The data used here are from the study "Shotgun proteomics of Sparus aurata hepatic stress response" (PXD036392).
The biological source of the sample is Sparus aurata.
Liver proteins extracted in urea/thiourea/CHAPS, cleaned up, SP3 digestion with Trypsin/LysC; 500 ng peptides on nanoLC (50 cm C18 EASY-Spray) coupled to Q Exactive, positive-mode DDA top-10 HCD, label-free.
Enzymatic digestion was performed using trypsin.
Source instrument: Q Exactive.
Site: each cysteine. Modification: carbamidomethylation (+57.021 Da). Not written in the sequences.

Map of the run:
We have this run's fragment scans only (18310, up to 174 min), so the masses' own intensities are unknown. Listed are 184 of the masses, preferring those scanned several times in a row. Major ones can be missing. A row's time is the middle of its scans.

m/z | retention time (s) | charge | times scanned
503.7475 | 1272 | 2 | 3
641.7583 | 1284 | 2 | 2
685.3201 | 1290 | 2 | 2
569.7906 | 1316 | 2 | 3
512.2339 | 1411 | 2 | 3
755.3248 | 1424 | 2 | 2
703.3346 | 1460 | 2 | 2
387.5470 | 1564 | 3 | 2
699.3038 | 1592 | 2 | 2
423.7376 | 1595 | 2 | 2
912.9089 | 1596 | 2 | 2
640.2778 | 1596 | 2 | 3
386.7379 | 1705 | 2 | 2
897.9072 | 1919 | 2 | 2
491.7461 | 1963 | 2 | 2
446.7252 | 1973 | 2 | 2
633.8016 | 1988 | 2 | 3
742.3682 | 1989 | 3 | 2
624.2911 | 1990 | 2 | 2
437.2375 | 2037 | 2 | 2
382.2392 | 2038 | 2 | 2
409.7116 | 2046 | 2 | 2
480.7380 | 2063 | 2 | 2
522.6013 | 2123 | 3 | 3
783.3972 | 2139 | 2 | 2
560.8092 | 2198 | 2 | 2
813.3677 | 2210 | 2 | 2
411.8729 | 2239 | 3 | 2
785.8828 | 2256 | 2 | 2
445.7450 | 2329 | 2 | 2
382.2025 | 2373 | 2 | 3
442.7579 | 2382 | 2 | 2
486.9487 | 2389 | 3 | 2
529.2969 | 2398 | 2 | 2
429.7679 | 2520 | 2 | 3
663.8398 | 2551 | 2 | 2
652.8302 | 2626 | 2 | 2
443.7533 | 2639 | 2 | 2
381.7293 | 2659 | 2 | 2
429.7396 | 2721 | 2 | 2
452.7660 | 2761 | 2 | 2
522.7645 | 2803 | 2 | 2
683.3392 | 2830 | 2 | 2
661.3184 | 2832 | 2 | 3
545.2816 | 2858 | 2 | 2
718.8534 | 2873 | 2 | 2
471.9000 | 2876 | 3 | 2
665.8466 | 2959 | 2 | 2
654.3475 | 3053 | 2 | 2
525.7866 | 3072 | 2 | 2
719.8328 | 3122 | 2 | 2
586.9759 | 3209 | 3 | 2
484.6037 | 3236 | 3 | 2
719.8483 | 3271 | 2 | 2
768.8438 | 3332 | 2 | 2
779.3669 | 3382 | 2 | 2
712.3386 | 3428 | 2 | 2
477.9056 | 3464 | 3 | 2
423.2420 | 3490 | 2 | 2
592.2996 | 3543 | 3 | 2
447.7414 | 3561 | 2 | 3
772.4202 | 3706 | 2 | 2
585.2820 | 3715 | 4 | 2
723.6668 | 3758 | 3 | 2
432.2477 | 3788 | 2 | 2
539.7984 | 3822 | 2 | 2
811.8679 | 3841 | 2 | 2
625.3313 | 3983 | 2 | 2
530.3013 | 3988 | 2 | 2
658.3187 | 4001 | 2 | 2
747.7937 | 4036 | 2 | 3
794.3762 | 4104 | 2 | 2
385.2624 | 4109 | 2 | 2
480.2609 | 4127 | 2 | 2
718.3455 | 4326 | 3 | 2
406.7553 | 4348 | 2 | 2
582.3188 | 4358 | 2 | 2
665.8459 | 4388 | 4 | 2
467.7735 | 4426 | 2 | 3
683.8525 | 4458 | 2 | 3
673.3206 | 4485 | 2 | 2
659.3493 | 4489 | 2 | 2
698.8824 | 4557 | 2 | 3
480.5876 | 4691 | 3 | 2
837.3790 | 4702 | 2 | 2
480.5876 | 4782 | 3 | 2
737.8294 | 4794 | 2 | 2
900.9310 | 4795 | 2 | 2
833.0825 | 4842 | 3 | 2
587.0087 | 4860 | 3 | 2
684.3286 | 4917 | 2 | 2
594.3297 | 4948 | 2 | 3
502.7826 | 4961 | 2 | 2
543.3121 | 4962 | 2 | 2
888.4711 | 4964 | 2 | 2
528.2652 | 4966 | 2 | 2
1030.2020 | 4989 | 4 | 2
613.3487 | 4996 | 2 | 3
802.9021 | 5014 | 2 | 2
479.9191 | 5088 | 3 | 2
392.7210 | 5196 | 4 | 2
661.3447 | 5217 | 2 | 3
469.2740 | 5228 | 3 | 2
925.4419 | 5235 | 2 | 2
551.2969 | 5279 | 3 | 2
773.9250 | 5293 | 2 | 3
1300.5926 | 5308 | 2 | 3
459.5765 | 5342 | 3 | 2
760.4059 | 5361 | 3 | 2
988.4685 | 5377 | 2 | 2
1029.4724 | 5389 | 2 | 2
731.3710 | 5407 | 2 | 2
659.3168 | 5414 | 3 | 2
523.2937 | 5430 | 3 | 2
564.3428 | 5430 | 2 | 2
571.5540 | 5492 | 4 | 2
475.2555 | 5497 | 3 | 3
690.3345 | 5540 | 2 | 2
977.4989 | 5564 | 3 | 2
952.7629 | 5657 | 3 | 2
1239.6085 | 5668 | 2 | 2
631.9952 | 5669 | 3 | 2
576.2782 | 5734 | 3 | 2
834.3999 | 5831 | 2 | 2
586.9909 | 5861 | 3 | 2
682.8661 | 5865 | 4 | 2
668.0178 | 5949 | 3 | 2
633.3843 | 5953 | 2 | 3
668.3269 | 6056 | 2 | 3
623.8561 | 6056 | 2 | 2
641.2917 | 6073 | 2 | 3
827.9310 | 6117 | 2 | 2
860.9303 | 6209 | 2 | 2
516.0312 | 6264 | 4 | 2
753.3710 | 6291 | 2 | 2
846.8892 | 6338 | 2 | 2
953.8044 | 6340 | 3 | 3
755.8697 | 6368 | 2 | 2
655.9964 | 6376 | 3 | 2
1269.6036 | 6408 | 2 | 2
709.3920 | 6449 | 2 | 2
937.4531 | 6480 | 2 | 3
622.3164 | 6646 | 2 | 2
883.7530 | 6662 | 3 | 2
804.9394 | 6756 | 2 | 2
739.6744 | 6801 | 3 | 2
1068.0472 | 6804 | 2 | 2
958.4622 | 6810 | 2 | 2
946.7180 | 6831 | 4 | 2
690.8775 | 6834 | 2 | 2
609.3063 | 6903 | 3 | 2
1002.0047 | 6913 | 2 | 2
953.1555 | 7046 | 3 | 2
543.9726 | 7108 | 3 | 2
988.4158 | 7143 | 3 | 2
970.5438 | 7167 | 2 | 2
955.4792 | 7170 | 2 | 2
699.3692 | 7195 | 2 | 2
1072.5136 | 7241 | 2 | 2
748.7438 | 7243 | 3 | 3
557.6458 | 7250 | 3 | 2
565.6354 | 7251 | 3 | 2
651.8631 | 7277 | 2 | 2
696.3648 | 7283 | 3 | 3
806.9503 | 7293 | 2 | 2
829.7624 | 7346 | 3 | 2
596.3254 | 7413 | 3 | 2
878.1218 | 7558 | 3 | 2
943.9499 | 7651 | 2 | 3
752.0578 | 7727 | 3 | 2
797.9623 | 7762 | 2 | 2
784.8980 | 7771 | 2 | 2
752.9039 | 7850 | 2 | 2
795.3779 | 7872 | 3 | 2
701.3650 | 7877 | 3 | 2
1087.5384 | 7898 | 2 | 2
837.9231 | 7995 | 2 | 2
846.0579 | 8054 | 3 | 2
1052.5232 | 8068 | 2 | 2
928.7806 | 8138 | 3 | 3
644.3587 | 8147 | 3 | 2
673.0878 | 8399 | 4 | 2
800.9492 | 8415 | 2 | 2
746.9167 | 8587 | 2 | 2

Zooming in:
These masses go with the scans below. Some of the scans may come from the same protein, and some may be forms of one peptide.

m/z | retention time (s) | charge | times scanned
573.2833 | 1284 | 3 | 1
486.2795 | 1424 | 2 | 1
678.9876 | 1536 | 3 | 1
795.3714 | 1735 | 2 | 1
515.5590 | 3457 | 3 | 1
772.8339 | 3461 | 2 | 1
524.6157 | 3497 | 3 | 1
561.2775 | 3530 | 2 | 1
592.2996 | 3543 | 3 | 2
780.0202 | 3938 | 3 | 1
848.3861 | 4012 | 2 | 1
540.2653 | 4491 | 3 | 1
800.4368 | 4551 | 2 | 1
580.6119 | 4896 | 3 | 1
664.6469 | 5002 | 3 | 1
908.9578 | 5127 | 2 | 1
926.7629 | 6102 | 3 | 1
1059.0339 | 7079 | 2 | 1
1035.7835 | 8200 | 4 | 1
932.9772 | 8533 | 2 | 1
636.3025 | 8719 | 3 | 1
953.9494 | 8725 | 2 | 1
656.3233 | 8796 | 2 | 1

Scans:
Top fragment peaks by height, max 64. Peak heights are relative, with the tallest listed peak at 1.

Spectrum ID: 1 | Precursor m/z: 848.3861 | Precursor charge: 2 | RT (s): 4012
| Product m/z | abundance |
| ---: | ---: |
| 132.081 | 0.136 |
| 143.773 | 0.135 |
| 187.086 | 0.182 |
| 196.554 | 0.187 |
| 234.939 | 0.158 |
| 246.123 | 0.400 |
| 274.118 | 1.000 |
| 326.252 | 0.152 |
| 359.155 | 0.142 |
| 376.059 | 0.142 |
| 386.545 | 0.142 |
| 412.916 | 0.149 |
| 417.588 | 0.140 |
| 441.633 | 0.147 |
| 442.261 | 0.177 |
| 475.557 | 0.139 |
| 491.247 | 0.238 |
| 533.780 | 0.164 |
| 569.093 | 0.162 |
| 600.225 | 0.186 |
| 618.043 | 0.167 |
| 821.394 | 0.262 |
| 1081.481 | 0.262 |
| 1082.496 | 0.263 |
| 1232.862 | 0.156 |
Interpreted peaks: y5 491.25, y8 +TQT 821.39, y10 +ME 1081.48, b2 +SW 274.12, a2 246.12, internal ETQ 359.16
Candidates, best first: {"SWVNQMETQTGEASK": "90%"}
Source protein: a variant or close relative of IQ motif containing GTPase activating protein 2 (IQGAP2, A0A671TM12)

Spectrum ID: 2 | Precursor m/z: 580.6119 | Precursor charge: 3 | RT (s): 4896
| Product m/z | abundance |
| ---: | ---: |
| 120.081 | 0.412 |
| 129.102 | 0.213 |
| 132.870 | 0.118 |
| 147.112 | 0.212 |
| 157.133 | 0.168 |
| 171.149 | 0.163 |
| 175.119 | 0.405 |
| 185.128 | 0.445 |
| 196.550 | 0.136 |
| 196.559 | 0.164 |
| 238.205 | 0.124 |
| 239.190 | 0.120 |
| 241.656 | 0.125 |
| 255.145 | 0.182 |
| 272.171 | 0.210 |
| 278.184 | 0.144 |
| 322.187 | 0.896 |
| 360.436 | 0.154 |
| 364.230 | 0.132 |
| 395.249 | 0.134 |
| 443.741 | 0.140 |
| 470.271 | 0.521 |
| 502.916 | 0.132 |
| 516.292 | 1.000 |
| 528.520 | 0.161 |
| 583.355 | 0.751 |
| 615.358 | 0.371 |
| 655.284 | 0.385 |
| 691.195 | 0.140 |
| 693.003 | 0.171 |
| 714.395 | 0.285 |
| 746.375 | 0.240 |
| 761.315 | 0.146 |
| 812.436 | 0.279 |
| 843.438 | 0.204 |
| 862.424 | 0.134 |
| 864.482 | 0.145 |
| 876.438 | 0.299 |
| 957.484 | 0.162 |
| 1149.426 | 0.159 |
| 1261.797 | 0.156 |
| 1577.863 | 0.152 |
Interpreted peaks: y1 +R 175.12, y2 +F 322.19, y5 +SMD 655.28, b4 470.27, b5 +I 583.36, b6 +M 714.40, b7 +E 843.44, b8 +N 957.48, b2-NH3²⁺ 120.08
Candidates, best first: {"VRVDIMENQSMDFR": "99%"}
Source protein: glutathione transferase (GSTM3, A0A671TME4)

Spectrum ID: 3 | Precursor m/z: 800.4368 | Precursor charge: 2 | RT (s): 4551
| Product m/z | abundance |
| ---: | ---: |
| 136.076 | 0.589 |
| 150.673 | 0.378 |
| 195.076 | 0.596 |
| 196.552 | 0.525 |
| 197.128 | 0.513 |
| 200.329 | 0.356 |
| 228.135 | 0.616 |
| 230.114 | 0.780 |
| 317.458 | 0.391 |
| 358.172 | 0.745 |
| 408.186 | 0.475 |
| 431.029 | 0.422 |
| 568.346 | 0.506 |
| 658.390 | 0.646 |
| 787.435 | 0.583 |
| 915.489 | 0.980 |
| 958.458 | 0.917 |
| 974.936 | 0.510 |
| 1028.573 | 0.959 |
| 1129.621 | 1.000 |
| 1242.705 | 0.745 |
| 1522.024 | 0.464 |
Interpreted peaks: y5 658.39, y6 +E 787.44, y7 +Q 915.49, y8 +L 1028.57, y9 +T 1129.62, y10 +I 1242.71, b2 +TQ 230.11, b3 +Q 358.17
Candidates, best first: {"TQQITLQEQEIIR": "99%"}
Source protein: Flotillin (FLOT1, A0A671YMW0)

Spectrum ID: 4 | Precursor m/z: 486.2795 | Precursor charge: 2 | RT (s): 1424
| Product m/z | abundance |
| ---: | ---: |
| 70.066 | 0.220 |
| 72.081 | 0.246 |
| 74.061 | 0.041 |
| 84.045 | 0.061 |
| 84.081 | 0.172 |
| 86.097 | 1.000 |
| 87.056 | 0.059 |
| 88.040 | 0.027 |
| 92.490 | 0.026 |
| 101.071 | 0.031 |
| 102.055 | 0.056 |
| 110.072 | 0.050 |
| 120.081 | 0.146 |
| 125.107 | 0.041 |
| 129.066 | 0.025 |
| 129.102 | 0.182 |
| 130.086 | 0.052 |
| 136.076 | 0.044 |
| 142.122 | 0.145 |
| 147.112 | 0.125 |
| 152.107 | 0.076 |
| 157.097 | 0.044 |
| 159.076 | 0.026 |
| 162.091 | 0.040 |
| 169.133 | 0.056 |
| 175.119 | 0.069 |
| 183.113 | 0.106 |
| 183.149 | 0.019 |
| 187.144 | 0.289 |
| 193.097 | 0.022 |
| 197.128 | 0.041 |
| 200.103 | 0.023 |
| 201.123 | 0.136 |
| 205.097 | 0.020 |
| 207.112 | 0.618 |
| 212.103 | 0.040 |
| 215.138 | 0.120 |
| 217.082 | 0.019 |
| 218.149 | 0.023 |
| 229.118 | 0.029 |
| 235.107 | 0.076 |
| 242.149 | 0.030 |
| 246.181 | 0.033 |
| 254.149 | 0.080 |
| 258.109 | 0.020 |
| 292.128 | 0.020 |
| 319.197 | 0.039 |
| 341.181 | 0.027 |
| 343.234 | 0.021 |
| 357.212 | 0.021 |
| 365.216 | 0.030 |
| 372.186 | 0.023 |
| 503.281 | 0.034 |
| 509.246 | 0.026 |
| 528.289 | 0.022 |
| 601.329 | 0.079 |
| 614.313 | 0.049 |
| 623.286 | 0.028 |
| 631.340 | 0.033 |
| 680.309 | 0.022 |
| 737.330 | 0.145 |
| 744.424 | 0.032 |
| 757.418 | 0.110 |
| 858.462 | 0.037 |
Interpreted peaks: y1 +K 147.11, y2 +A 218.15, y3 +T 319.20, y6 +NPA 601.33, y8 +GV 757.42, y9 +T 858.46, b2 +LT 215.14, y1-H2O 129.10, y1-NH3 130.09, y2-NH3 201.12, b2-H2O 197.13, b3-H2O 254.15, a2 187.14, internal GV 157.10, internal TG 159.08, internal NP 212.10, internal PATA 341.18, internal TGVN 372.19, imm P 70.07, imm V 72.08, imm T 74.06, imm K-NH3 84.08, imm L/I 86.10, imm N 87.06
Candidates, best first: {"LTGVNPATAK": "99%"}
Source protein: IQ motif containing GTPase activating protein 2 (IQGAP2, A0A671TM12)

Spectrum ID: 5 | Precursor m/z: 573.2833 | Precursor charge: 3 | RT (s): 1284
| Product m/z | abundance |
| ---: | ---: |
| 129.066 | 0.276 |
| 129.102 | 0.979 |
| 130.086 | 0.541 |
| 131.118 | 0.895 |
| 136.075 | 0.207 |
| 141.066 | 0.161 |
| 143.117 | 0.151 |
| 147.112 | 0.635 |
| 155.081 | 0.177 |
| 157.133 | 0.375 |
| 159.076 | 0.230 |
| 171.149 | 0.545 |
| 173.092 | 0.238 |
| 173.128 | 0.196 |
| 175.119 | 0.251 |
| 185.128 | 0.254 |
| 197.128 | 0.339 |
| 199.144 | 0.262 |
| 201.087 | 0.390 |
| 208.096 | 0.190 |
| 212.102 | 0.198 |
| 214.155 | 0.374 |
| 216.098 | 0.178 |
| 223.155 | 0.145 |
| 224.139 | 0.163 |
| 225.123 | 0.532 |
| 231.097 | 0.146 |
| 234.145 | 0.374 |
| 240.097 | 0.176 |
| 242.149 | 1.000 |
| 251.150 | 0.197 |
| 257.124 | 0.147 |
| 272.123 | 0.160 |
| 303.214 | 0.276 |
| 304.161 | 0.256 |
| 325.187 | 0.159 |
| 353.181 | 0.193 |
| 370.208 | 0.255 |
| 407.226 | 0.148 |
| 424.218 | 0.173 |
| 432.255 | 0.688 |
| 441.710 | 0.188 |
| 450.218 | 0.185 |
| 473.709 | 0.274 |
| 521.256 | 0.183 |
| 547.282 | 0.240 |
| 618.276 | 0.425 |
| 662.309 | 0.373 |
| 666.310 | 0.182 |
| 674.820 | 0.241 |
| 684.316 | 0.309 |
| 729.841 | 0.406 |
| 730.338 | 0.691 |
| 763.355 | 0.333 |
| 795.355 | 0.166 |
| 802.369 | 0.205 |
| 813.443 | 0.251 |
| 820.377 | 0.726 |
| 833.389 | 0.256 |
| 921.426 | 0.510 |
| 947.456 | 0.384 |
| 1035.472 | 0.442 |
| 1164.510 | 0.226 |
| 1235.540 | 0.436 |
Interpreted peaks: y1 +K 147.11, y2 +R 303.21, y3 +E 432.26, y4 +D 547.28, y5 +D 662.31, y6 +T 763.36, y7 +G 820.38, y8 +T 921.43, y9 +N 1035.47, y10 +E 1164.51, y11 +A 1235.54, y11²⁺ 618.28, y12²⁺ +L 674.82, y12³⁺ 450.22, b2 +IQ 242.15, b3 +Q 370.21, y1-H2O 129.10, y1-NH3 130.09, y7-H2O 802.37, y12-NH3²⁺ 666.31, y13-H2O²⁺ 729.84, y13-NH3²⁺ 730.34, b2-H2O 224.14, b2-NH3 225.12, b3-NH3 353.18, a2 214.16, internal TG-H2O 141.07, internal LA-CO 157.13, internal TG 159.08, internal AE-CO 173.09, internal LA 185.13, internal AE 201.09, internal NT 216.10, internal QQ 257.12
Candidates, best first: {"IQQLAENTGTDDERK": "99%"}
Source protein: Phosphoacetylglucosamine mutase (PGM3, A0A671X0C9)

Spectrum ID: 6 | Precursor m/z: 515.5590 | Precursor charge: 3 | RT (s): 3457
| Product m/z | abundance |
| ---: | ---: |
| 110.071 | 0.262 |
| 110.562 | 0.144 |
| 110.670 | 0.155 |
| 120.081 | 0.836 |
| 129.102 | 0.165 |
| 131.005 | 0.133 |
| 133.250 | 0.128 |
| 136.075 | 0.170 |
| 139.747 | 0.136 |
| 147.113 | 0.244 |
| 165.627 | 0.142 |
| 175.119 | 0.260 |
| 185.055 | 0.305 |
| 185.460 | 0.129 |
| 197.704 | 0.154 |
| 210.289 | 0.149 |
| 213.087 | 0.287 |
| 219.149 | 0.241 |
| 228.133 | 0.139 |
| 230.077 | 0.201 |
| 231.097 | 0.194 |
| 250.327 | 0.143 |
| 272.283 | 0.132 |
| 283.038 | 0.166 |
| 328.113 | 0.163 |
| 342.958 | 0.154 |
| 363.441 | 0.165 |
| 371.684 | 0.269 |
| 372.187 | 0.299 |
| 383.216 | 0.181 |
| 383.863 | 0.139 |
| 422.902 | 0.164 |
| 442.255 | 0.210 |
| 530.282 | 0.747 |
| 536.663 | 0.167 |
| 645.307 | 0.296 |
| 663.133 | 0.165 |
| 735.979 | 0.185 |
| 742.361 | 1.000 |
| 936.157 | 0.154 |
Interpreted peaks: y1 +R 175.12, y3 +HA 383.22, y4 +F 530.28, y5 +D 645.31, y6 +P 742.36, y6²⁺ 371.68, b2 +DN 230.08, internal PD 213.09, internal TE 231.10, imm H 110.07, imm F 120.08
Candidates, best first: {"DNTEDDIPDFHAR": "99%"}
Source protein: Fibrinogen alpha chain (fga, A0A671UFZ0)

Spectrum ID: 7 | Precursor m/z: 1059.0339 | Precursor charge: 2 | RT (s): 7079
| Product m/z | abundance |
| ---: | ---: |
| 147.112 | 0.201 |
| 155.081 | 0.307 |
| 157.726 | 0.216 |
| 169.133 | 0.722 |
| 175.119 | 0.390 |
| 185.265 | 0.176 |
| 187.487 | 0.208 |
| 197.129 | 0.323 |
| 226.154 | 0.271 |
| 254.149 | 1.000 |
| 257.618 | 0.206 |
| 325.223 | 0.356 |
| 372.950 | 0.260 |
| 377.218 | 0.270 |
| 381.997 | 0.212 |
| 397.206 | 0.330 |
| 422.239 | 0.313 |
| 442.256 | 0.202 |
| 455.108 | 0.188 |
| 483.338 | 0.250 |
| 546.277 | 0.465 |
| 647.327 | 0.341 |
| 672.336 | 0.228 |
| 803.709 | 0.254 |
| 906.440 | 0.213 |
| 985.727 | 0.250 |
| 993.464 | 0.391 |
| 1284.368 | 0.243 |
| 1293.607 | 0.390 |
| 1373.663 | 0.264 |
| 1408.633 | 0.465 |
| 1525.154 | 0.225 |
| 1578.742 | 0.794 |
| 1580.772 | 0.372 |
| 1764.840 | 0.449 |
Interpreted peaks: y1 +K 147.11, y3 +YS 397.21, y5 +QF 672.34, y7 +SF 906.44, y8 +S 993.46, y11 +ATQ 1293.61, y12 +D 1408.63, y14 +GI 1578.74, y16 +SV 1764.84, b3 +VGP 254.15, b5-H2O 422.24, a3 226.15, internal GP 155.08, internal PV-CO 169.13, internal PV 197.13
Candidates, best first: {"VGPVSVGIDATQSSFQFYSK": "99%"}
Source protein: Cathepsin K (CTSK, A0A671VMA2)

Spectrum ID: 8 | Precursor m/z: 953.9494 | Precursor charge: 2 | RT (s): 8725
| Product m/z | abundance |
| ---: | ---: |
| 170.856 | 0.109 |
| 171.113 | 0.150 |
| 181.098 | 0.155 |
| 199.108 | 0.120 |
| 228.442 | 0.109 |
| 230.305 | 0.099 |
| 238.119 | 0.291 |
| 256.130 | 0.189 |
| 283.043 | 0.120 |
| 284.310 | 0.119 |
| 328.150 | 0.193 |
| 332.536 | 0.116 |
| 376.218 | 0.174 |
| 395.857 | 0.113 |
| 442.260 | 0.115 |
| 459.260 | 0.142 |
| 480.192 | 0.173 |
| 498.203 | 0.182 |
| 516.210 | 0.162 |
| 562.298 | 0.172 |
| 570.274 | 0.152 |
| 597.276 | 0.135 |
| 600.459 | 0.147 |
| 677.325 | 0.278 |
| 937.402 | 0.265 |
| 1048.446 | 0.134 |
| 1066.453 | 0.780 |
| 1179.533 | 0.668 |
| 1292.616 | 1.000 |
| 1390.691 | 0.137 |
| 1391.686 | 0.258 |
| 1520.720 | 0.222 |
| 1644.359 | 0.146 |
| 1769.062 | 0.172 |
Interpreted peaks: y4 376.22, y5 +W 562.30, y6 +D 677.33, y8 +ME 937.40, y9 +E 1066.45, y10 +I 1179.53, y11 +L 1292.62, y12 +V 1391.69, y13 +E 1520.72, b5 516.21, y9-H2O 1048.45, b5-H2O 498.20, internal PT-CO 171.11, internal PT-H2O 181.10, internal PT 199.11, internal GPT-H2O 238.12, internal GPT 256.13, internal PTE 328.15
Candidates, best first: {"MGPTEVLIEMEDWTGAK": "99%"}
Source protein: Fibrinogen beta chain (fgb, A0A671UJ46)

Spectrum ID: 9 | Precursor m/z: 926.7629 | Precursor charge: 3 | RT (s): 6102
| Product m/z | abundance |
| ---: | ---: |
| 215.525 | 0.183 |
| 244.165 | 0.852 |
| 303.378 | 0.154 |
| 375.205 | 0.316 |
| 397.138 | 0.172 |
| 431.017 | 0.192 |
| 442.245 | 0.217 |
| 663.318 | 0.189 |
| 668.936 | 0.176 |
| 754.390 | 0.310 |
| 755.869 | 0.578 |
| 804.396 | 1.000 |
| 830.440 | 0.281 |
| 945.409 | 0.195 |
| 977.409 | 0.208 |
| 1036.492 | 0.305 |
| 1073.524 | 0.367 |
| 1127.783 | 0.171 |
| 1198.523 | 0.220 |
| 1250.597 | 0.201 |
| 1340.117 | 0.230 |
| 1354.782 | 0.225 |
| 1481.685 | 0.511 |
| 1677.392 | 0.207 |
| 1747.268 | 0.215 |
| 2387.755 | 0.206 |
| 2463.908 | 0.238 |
Interpreted peaks: y2 +PK 244.17, y3 +M 375.21, y8 830.44, y11 +GDA 1073.52, y15 1481.69, y26²⁺ 1340.12, b11 1198.52
Candidates, best first: {"VGSEEEGYPLHVSGYTGDAGDALVMPK": "90%"}
Source protein: Fibrinogen alpha chain (fga, A0A671UFZ0)

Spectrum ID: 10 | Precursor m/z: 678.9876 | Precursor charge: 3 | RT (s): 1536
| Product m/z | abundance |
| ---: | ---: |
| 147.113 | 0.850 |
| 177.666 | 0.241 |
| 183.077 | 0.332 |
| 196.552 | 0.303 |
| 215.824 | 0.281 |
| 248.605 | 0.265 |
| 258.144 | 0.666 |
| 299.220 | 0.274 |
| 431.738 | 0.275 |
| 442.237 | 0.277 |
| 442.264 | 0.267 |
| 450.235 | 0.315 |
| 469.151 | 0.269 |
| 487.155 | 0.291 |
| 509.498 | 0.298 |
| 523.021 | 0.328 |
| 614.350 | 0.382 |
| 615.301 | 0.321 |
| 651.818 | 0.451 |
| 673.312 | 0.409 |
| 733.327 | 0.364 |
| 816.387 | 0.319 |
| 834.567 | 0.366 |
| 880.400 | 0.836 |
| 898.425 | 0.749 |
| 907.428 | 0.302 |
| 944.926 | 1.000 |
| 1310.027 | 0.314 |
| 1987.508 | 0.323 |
Interpreted peaks: nothing assigned
Candidates, best first: unknown

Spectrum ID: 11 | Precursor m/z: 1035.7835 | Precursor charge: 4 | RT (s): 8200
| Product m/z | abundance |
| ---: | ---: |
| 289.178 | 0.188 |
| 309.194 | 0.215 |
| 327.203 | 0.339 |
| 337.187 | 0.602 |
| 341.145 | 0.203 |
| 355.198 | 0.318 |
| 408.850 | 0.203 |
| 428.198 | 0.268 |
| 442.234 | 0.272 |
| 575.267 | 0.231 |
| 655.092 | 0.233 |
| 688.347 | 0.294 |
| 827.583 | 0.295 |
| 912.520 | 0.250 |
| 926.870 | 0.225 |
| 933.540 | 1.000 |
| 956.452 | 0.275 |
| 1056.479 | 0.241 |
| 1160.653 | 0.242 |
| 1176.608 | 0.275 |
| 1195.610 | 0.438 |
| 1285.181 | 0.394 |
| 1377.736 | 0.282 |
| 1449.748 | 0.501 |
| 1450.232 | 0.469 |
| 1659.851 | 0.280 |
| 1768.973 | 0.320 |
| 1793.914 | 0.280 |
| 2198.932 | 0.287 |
Interpreted peaks: y7 933.54, y15²⁺ 912.52, y22²⁺ 1285.18, y24²⁺ +GQ 1377.74, y26²⁺ +SG 1449.75, y29²⁺ +CFL 1659.85
Candidates, best first: {"TVPASVPGICFLSGGQSEEEASIHLNAIN[Deamidated]QVPLHRPWK": "30%", "TVPASVPGICFLSGGQSEEEASIHLN[Deamidated]AINQVPLHRPWK": "25%"}
Localization is not certain.
Source protein: Fructose-bisphosphate aldolase B (aldob, P53447), if the peptide is right

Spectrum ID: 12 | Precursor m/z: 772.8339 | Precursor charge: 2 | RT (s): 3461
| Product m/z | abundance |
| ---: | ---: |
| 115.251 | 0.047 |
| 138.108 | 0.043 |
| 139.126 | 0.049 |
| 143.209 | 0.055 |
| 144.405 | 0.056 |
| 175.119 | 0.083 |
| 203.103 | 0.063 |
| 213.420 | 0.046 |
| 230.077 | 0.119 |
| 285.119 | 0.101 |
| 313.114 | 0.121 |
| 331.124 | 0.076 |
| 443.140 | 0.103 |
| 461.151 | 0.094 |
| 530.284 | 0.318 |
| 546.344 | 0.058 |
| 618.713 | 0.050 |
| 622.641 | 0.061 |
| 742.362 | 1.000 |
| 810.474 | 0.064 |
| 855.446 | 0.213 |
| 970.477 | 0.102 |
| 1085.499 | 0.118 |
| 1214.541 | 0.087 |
Same neutral mass as scan 6, at another charge and at about the same time. Recurring here: scan 6's b2, y1, y4 and y6.
Interpreted peaks: y1 +R 175.12, y4 +FHA 530.28, y6 +PD 742.36, y7 +I 855.45, y8 +D 970.48, y9 +D 1085.50, y10 +E 1214.54, b2 +DN 230.08, b3 +T 331.12, b3-H2O 313.11, b4-NH3 443.14, internal TEDD 461.15
Candidates, best first: {"DNTEDDIPDFHAR": "99%"}
Source protein: Fibrinogen alpha chain (fga, A0A671UFZ0)

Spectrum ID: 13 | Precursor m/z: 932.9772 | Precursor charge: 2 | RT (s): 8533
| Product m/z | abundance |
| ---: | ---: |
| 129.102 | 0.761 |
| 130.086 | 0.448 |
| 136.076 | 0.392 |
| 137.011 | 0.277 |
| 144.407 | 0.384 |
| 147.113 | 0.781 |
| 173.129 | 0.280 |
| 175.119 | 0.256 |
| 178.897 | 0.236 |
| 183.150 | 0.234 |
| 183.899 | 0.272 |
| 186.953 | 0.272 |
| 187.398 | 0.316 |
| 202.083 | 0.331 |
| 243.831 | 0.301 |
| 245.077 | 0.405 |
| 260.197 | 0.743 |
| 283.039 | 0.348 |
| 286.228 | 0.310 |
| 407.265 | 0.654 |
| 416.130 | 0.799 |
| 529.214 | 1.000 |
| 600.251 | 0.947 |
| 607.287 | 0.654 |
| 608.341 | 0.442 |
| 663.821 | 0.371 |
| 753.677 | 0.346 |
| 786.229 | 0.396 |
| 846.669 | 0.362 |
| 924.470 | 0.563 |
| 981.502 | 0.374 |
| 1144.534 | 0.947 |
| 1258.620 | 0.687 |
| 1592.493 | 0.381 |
Interpreted peaks: y1 +K 147.11, y2 +L 260.20, y3 +F 407.27, y5 +SN 608.34, b9 1144.53, y1-H2O 129.10, y1-NH3 130.09, b11-H2O²⁺ 663.82, parent-NH3²⁺ 924.47
Candidates, best first: {"ELRELMENELSNFLK": "90%"}
Source protein: S100 calcium binding protein A10a (LOC115578378, A0A671UNN3)

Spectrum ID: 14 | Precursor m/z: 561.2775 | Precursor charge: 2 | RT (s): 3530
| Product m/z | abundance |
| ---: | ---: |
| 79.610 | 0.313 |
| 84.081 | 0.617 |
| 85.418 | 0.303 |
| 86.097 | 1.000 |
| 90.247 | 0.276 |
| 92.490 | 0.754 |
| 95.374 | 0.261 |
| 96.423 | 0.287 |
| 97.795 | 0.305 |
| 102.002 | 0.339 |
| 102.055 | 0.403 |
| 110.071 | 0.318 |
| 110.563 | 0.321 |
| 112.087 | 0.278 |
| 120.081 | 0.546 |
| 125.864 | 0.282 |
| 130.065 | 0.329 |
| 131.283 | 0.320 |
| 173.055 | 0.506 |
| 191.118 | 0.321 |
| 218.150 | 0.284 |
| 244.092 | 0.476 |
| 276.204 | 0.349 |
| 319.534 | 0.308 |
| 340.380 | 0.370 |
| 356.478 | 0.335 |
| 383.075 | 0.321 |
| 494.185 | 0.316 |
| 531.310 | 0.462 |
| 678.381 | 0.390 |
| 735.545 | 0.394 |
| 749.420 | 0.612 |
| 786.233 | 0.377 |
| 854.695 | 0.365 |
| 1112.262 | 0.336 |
Interpreted peaks: y2 +AK 218.15, y5 +ALE 531.31, y6 +F 678.38, y7 +A 749.42, b2 +GD 173.06, b3 +A 244.09, imm K-NH3 84.08, imm L/I 86.10, imm E 102.06, imm F 120.08
Candidates, best first: {"GDAEAFALEAK": "99%"}
Source protein: Flotillin (FLOT1, A0A671YMW0)

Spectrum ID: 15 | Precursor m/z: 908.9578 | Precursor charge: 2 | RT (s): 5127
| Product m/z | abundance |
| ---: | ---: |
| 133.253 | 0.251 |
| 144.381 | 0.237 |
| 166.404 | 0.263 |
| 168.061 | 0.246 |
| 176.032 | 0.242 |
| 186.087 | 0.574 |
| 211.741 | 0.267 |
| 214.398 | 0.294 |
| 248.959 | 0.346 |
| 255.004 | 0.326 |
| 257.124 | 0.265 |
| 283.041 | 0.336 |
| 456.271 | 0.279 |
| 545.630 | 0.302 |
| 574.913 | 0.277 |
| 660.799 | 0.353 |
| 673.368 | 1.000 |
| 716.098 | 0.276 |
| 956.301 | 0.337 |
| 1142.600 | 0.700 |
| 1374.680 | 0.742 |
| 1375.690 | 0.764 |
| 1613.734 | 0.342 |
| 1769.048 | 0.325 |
Interpreted peaks: y6 673.37, y11 1142.60, y13 +TM 1374.68, b2 +GQ 186.09, b3 +A 257.12, y13 iso1 1375.69
Candidates, best first: {"GQASVTMGALNNPNAMLK": "90%"}
Source protein: IQ motif containing GTPase activating protein 2 (IQGAP2, A0A671TM12)

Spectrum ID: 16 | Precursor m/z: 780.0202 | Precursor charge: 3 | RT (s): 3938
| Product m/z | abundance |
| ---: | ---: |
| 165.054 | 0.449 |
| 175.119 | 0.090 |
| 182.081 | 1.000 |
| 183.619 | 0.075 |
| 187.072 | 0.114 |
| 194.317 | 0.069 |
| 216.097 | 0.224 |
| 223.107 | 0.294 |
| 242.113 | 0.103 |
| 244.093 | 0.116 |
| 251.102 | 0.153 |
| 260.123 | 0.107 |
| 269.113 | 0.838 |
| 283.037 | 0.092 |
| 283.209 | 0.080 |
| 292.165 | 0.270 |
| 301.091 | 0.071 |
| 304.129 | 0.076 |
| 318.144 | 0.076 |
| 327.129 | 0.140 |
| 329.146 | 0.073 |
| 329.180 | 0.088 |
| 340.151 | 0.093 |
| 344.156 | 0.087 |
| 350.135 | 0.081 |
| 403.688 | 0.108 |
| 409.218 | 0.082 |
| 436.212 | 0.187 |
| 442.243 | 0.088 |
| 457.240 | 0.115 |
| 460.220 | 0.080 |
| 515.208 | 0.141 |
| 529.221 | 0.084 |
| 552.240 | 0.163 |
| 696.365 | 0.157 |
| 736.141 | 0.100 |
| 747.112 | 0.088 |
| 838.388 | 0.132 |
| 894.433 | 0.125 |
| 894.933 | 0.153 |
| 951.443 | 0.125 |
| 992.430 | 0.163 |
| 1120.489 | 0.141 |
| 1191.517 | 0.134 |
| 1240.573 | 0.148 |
Interpreted peaks: y1 +Y 182.08, y2 +S 269.11, y3 +A 340.15, b2 +GE 187.07, b3 +Y 350.14, b8²⁺ 403.69, b10 +AD 992.43, b11 +Q 1120.49, b12 +A 1191.52, y2-H2O 251.10, b4-H2O 460.22, b11-NH3²⁺ 552.24, internal SQ 216.10, internal PSG 242.11, internal DQ 244.09, internal TAS 260.12, internal YK 292.17, internal PSGS 329.15, internal QSL 329.18, internal SQQ 344.16, internal QQSL 457.24, internal PSGSAD 515.21
Candidates, best first: {"GEYKPSGSADQASQQSLYTASY": "90%"}
Source protein: Fructose-bisphosphate aldolase B (aldob, P53447)

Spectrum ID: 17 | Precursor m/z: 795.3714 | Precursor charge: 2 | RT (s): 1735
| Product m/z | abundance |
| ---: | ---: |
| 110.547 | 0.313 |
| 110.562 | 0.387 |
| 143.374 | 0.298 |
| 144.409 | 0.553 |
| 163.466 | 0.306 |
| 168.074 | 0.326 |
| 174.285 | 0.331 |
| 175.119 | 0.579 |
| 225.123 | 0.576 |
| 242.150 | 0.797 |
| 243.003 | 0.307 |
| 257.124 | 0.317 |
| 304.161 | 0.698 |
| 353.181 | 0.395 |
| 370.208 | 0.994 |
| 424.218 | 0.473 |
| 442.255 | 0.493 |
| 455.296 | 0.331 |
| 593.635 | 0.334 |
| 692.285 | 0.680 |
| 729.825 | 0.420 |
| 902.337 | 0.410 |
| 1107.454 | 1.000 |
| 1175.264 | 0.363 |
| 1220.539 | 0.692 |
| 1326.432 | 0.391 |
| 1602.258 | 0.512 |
Relative to scan 5, the neutral mass is about 128.10 Da lighter. Shared peaks include scan 5's b2 and b3. Shifted by that mass: scan 5's y2 to 175.12 (y1 here), y3 to 304.16 (y2 here), y7 to 692.29 (y6 here), y11 to 1107.45 (y10 here).
Interpreted peaks: y1 +R 175.12, y2 +E 304.16, y6 692.29, y10 1107.45, y11 +L 1220.54, b2 +IQ 242.15, b3 +Q 370.21, y13-H2O²⁺ 729.83, b2-NH3 225.12, b3-NH3 353.18, internal QQ 257.12
Candidates, best first: {"IQQLAENTGTDDER": "90%"}
Source protein: Phosphoacetylglucosamine mutase (PGM3, A0A671X0C9)

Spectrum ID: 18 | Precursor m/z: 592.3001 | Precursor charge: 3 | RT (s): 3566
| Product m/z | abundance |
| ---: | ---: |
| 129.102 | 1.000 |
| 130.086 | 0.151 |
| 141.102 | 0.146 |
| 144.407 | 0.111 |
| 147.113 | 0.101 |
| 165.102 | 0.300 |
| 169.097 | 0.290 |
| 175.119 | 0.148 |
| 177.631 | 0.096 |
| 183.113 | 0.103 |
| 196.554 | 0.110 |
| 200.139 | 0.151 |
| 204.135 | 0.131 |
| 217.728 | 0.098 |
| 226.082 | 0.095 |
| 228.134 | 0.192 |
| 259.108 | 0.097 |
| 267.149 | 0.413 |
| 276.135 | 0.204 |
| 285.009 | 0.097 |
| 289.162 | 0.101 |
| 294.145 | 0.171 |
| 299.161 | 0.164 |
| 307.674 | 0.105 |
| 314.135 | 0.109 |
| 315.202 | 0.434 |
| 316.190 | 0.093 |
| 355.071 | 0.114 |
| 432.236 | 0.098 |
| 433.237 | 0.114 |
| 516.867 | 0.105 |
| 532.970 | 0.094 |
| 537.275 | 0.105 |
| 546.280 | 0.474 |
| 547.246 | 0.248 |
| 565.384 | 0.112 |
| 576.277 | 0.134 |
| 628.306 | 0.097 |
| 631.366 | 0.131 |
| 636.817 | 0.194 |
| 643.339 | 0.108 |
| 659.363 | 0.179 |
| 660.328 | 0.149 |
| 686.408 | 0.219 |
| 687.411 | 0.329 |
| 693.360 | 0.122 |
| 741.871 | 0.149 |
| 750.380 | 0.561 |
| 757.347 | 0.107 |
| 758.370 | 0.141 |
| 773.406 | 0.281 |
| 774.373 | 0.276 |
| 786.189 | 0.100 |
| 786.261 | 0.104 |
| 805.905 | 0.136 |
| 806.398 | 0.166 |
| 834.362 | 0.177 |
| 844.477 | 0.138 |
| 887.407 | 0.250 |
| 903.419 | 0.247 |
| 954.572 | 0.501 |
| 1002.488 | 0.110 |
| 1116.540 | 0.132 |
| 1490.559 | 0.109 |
Interpreted peaks: y1 +R 175.12, y2 +N 289.16, y4 +EE 547.25, y5 +I 660.33, y6 +N 774.37, y7 +E 903.42, y8 +V 1002.49, y9 +N 1116.54, b3 +RFQ 432.24, b4 +N 546.28, b5 +I 659.36, b6 +N 773.41, y6-NH3 757.35, a5 631.37
Candidates, best first: {"RFQNINVENIEENR": "99%"}
Source protein: Fructose-bisphosphate aldolase B (aldob, P53447)

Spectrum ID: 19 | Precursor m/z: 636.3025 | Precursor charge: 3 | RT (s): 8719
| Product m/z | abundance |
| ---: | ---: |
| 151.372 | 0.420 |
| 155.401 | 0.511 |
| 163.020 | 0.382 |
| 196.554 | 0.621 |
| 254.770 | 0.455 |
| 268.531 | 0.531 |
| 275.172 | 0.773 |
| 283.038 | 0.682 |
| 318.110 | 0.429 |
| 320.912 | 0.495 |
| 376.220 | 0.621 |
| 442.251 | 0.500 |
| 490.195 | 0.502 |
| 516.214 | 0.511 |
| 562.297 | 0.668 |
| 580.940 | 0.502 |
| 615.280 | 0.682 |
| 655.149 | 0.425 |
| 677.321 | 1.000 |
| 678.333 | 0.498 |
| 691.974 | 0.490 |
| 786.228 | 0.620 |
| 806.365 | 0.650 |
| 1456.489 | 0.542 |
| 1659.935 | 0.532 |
The same neutral mass as scan 8, at another charge and at about the same time. Recurring here: scan 8's b5, y4, y5 and y6.
Interpreted peaks: y3 +GAK 275.17, y4 +T 376.22, y5 +W 562.30, y6 +D 677.32, y7 +E 806.37, b5 516.21, b6 +V 615.28
Candidates, best first: {"MGPTEVLIEMEDWTGAK": "90%"}
Source protein: Fibrinogen beta chain (fgb, A0A671UJ46)

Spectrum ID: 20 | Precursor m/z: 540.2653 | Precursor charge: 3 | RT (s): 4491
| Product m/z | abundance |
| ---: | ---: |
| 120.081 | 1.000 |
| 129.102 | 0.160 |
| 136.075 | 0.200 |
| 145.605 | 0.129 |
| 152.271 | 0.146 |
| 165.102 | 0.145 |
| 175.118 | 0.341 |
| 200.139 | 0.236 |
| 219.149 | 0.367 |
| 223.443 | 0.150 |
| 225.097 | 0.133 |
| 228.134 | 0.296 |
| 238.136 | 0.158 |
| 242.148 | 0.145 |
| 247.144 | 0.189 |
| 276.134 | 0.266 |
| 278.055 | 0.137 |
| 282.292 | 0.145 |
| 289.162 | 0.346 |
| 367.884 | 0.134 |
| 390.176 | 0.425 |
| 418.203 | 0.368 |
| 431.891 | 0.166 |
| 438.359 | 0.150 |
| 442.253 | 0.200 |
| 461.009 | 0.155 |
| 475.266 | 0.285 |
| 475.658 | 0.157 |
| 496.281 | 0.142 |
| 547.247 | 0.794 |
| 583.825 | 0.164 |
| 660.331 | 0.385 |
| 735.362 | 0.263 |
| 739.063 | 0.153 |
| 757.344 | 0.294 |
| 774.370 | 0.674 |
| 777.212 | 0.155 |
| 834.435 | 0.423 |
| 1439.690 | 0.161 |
Relative to scan 18, the neutral mass is about 156.10 Da lighter. Shared peaks include that scan's y1, y2, y4, y5 and y6. Shifted by that mass: that scan's b3 to 276.13 (b2 here), b4 to 390.18 (b3 here).
Interpreted peaks: y1 +R 175.12, y2 +N 289.16, y3 +E 418.20, y4 +E 547.25, y5 +I 660.33, y6 +N 774.37, b2 +FQ 276.13, b3 +N 390.18, y6-NH3 757.34, internal NI-CO 200.14, internal NI 228.13, imm F 120.08
Candidates, best first: {"FQNINVENIEENR": "99%"}
Source protein: Fructose-bisphosphate aldolase B (aldob, P53447)

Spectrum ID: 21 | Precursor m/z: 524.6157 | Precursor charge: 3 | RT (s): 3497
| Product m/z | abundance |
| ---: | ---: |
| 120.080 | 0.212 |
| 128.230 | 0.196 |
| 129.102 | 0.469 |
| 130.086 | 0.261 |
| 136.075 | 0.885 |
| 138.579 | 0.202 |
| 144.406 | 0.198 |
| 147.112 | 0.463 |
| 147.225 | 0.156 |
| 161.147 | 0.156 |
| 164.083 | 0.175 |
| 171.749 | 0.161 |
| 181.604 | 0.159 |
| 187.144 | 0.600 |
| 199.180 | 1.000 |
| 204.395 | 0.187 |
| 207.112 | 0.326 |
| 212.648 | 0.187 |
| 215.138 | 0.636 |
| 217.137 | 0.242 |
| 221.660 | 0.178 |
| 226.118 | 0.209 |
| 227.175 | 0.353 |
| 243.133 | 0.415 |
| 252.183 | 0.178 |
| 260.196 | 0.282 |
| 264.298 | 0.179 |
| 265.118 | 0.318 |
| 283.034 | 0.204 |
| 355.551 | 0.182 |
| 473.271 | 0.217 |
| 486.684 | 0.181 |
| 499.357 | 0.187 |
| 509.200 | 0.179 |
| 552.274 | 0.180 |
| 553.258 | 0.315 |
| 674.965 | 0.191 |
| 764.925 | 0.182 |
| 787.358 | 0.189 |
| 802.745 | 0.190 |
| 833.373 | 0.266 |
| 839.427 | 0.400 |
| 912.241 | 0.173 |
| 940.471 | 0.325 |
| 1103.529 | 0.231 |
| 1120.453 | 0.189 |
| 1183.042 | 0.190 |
Interpreted peaks: y1 +K 147.11, y4 +YEN 553.26, y7 +GTK 839.43, y8 +T 940.47, y9 +Y 1103.53, y9²⁺ 552.27, b2 +LL 227.18, y1-H2O 129.10, y1-NH3 130.09, a2 199.18, imm Y 136.08
Candidates, best first: {"LLLEYTGTKYENK": "99%"}
Source protein: glutathione transferase (GSTM3, A0A671TME4)

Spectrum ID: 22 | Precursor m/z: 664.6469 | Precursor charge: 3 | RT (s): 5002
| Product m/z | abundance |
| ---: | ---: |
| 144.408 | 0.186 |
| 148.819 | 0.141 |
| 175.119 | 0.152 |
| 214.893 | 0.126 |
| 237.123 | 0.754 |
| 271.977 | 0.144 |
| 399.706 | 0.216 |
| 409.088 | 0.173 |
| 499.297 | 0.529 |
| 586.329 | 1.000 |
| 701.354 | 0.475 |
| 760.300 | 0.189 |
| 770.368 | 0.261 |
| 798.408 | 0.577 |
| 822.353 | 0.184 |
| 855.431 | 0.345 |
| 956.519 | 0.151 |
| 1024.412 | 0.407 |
Interpreted peaks: nothing assigned
Candidates, best first: unknown

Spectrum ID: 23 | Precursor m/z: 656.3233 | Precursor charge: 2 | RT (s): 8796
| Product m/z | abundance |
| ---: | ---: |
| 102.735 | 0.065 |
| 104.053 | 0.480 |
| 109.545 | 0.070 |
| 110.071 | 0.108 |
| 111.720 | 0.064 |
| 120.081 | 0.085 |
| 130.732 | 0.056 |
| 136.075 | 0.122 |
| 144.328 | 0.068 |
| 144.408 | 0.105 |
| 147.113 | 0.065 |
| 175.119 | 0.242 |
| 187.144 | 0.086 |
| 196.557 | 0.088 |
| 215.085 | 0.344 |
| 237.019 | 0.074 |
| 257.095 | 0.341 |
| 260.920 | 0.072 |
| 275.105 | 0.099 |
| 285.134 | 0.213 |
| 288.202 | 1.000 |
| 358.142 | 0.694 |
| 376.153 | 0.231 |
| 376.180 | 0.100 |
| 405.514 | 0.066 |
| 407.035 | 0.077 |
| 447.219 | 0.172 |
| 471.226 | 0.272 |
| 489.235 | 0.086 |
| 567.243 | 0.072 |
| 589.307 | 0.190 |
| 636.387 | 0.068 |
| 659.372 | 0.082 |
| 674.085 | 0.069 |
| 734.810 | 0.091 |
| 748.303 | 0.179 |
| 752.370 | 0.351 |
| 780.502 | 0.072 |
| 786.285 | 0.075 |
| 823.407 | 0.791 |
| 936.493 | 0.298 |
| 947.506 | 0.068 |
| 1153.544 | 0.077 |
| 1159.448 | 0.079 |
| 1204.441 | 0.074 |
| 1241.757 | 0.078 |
Interpreted peaks: y1 +R 175.12, y2 +I 288.20, y4 +WD 589.31, y5 +Y 752.37, y6 +A 823.41, y7 +L 936.49, b2 +[Acetyl]-TM 275.11, b3 +T 376.15, b4 +L 489.24, b2-H2O 257.10, b3-H2O 358.14, b4-H2O 471.23, imm M 104.05, imm Y 136.08
Candidates, best first: {"[Acetyl]-TMTLAYWDIR": "99%"}
Source protein: glutathione transferase (GSTM3, A0A671TME4)

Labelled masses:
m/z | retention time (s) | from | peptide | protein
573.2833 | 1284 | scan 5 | IQQLAENTGTDDERK | PGM3
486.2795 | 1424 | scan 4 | LTGVNPATAK | IQGAP2
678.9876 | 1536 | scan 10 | unlabelled | -
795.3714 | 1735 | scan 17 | IQQLAENTGTDDER | PGM3
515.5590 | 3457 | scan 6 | DNTEDDIPDFHAR | fga
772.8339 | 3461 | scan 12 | DNTEDDIPDFHAR | fga
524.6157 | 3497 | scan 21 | LLLEYTGTKYENK | GSTM3
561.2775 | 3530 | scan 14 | GDAEAFALEAK | FLOT1
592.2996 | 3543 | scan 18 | RFQNINVENIEENR | aldob
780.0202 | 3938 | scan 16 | GEYKPSGSADQASQQSLYTASY | aldob
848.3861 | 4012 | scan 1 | SWVNQMETQTGEASK | a variant or close relative of IQGAP2
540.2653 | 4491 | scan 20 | FQNINVENIEENR | aldob
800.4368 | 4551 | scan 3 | TQQITLQEQEIIR | FLOT1
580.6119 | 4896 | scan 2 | VRVDIMENQSMDFR | GSTM3
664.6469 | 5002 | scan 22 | unlabelled | -
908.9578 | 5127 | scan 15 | GQASVTMGALNNPNAMLK | IQGAP2
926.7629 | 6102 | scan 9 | VGSEEEGYPLHVSGYTGDAGDALVMPK | fga
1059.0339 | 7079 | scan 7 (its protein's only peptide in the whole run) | VGPVSVGIDATQSSFQFYSK | CTSK (rests on one peptide)
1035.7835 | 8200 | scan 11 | TVPASVPGICFLSGGQSEEEASIHLNAIN[Deamidated]QVPLHRPWK (only a guess) | aldob, if the peptide is right
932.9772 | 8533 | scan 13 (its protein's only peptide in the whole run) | ELRELMENELSNFLK | S100 calcium binding protein A10a (A0A671UNN3) (rests on one peptide)
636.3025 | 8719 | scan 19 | MGPTEVLIEMEDWTGAK | fgb
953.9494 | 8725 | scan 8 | MGPTEVLIEMEDWTGAK | fgb
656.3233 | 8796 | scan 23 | [Acetyl]-TMTLAYWDIR | GSTM3

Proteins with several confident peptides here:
- Scans 1, 4 and 15: 3 peptides of IQ motif containing GTPase activating protein 2 (IQGAP2, A0A671TM12) or of its close relatives.
- Scans 2, 21 and 23: 3 peptides of glutathione transferase (GSTM3, A0A671TME4). These scans cover residues 2-11, 19-31 and 95-108 of its 219 residues.
- Scans 3 and 14: 2 peptides of Flotillin (FLOT1, A0A671YMW0). These scans cover residues 262-274 and 320-330 of its 427 residues.
- Scans 5 and 17: 2 peptides of Phosphoacetylglucosamine mutase (PGM3, A0A671X0C9). These scans cover residues 389-403 of its 546 residues.
- Scans 6, 9 and 12: 2 peptides of Fibrinogen alpha chain (fga, A0A671UFZ0). These scans cover residues 459-471 and 604-630 of its 723 residues.
- Scans 16, 18 and 20: 3 peptides of Fructose-bisphosphate aldolase B (aldob, P53447). These scans cover residues 43-56 and 341-362 of its 364 residues. Scan 11 may belong here too.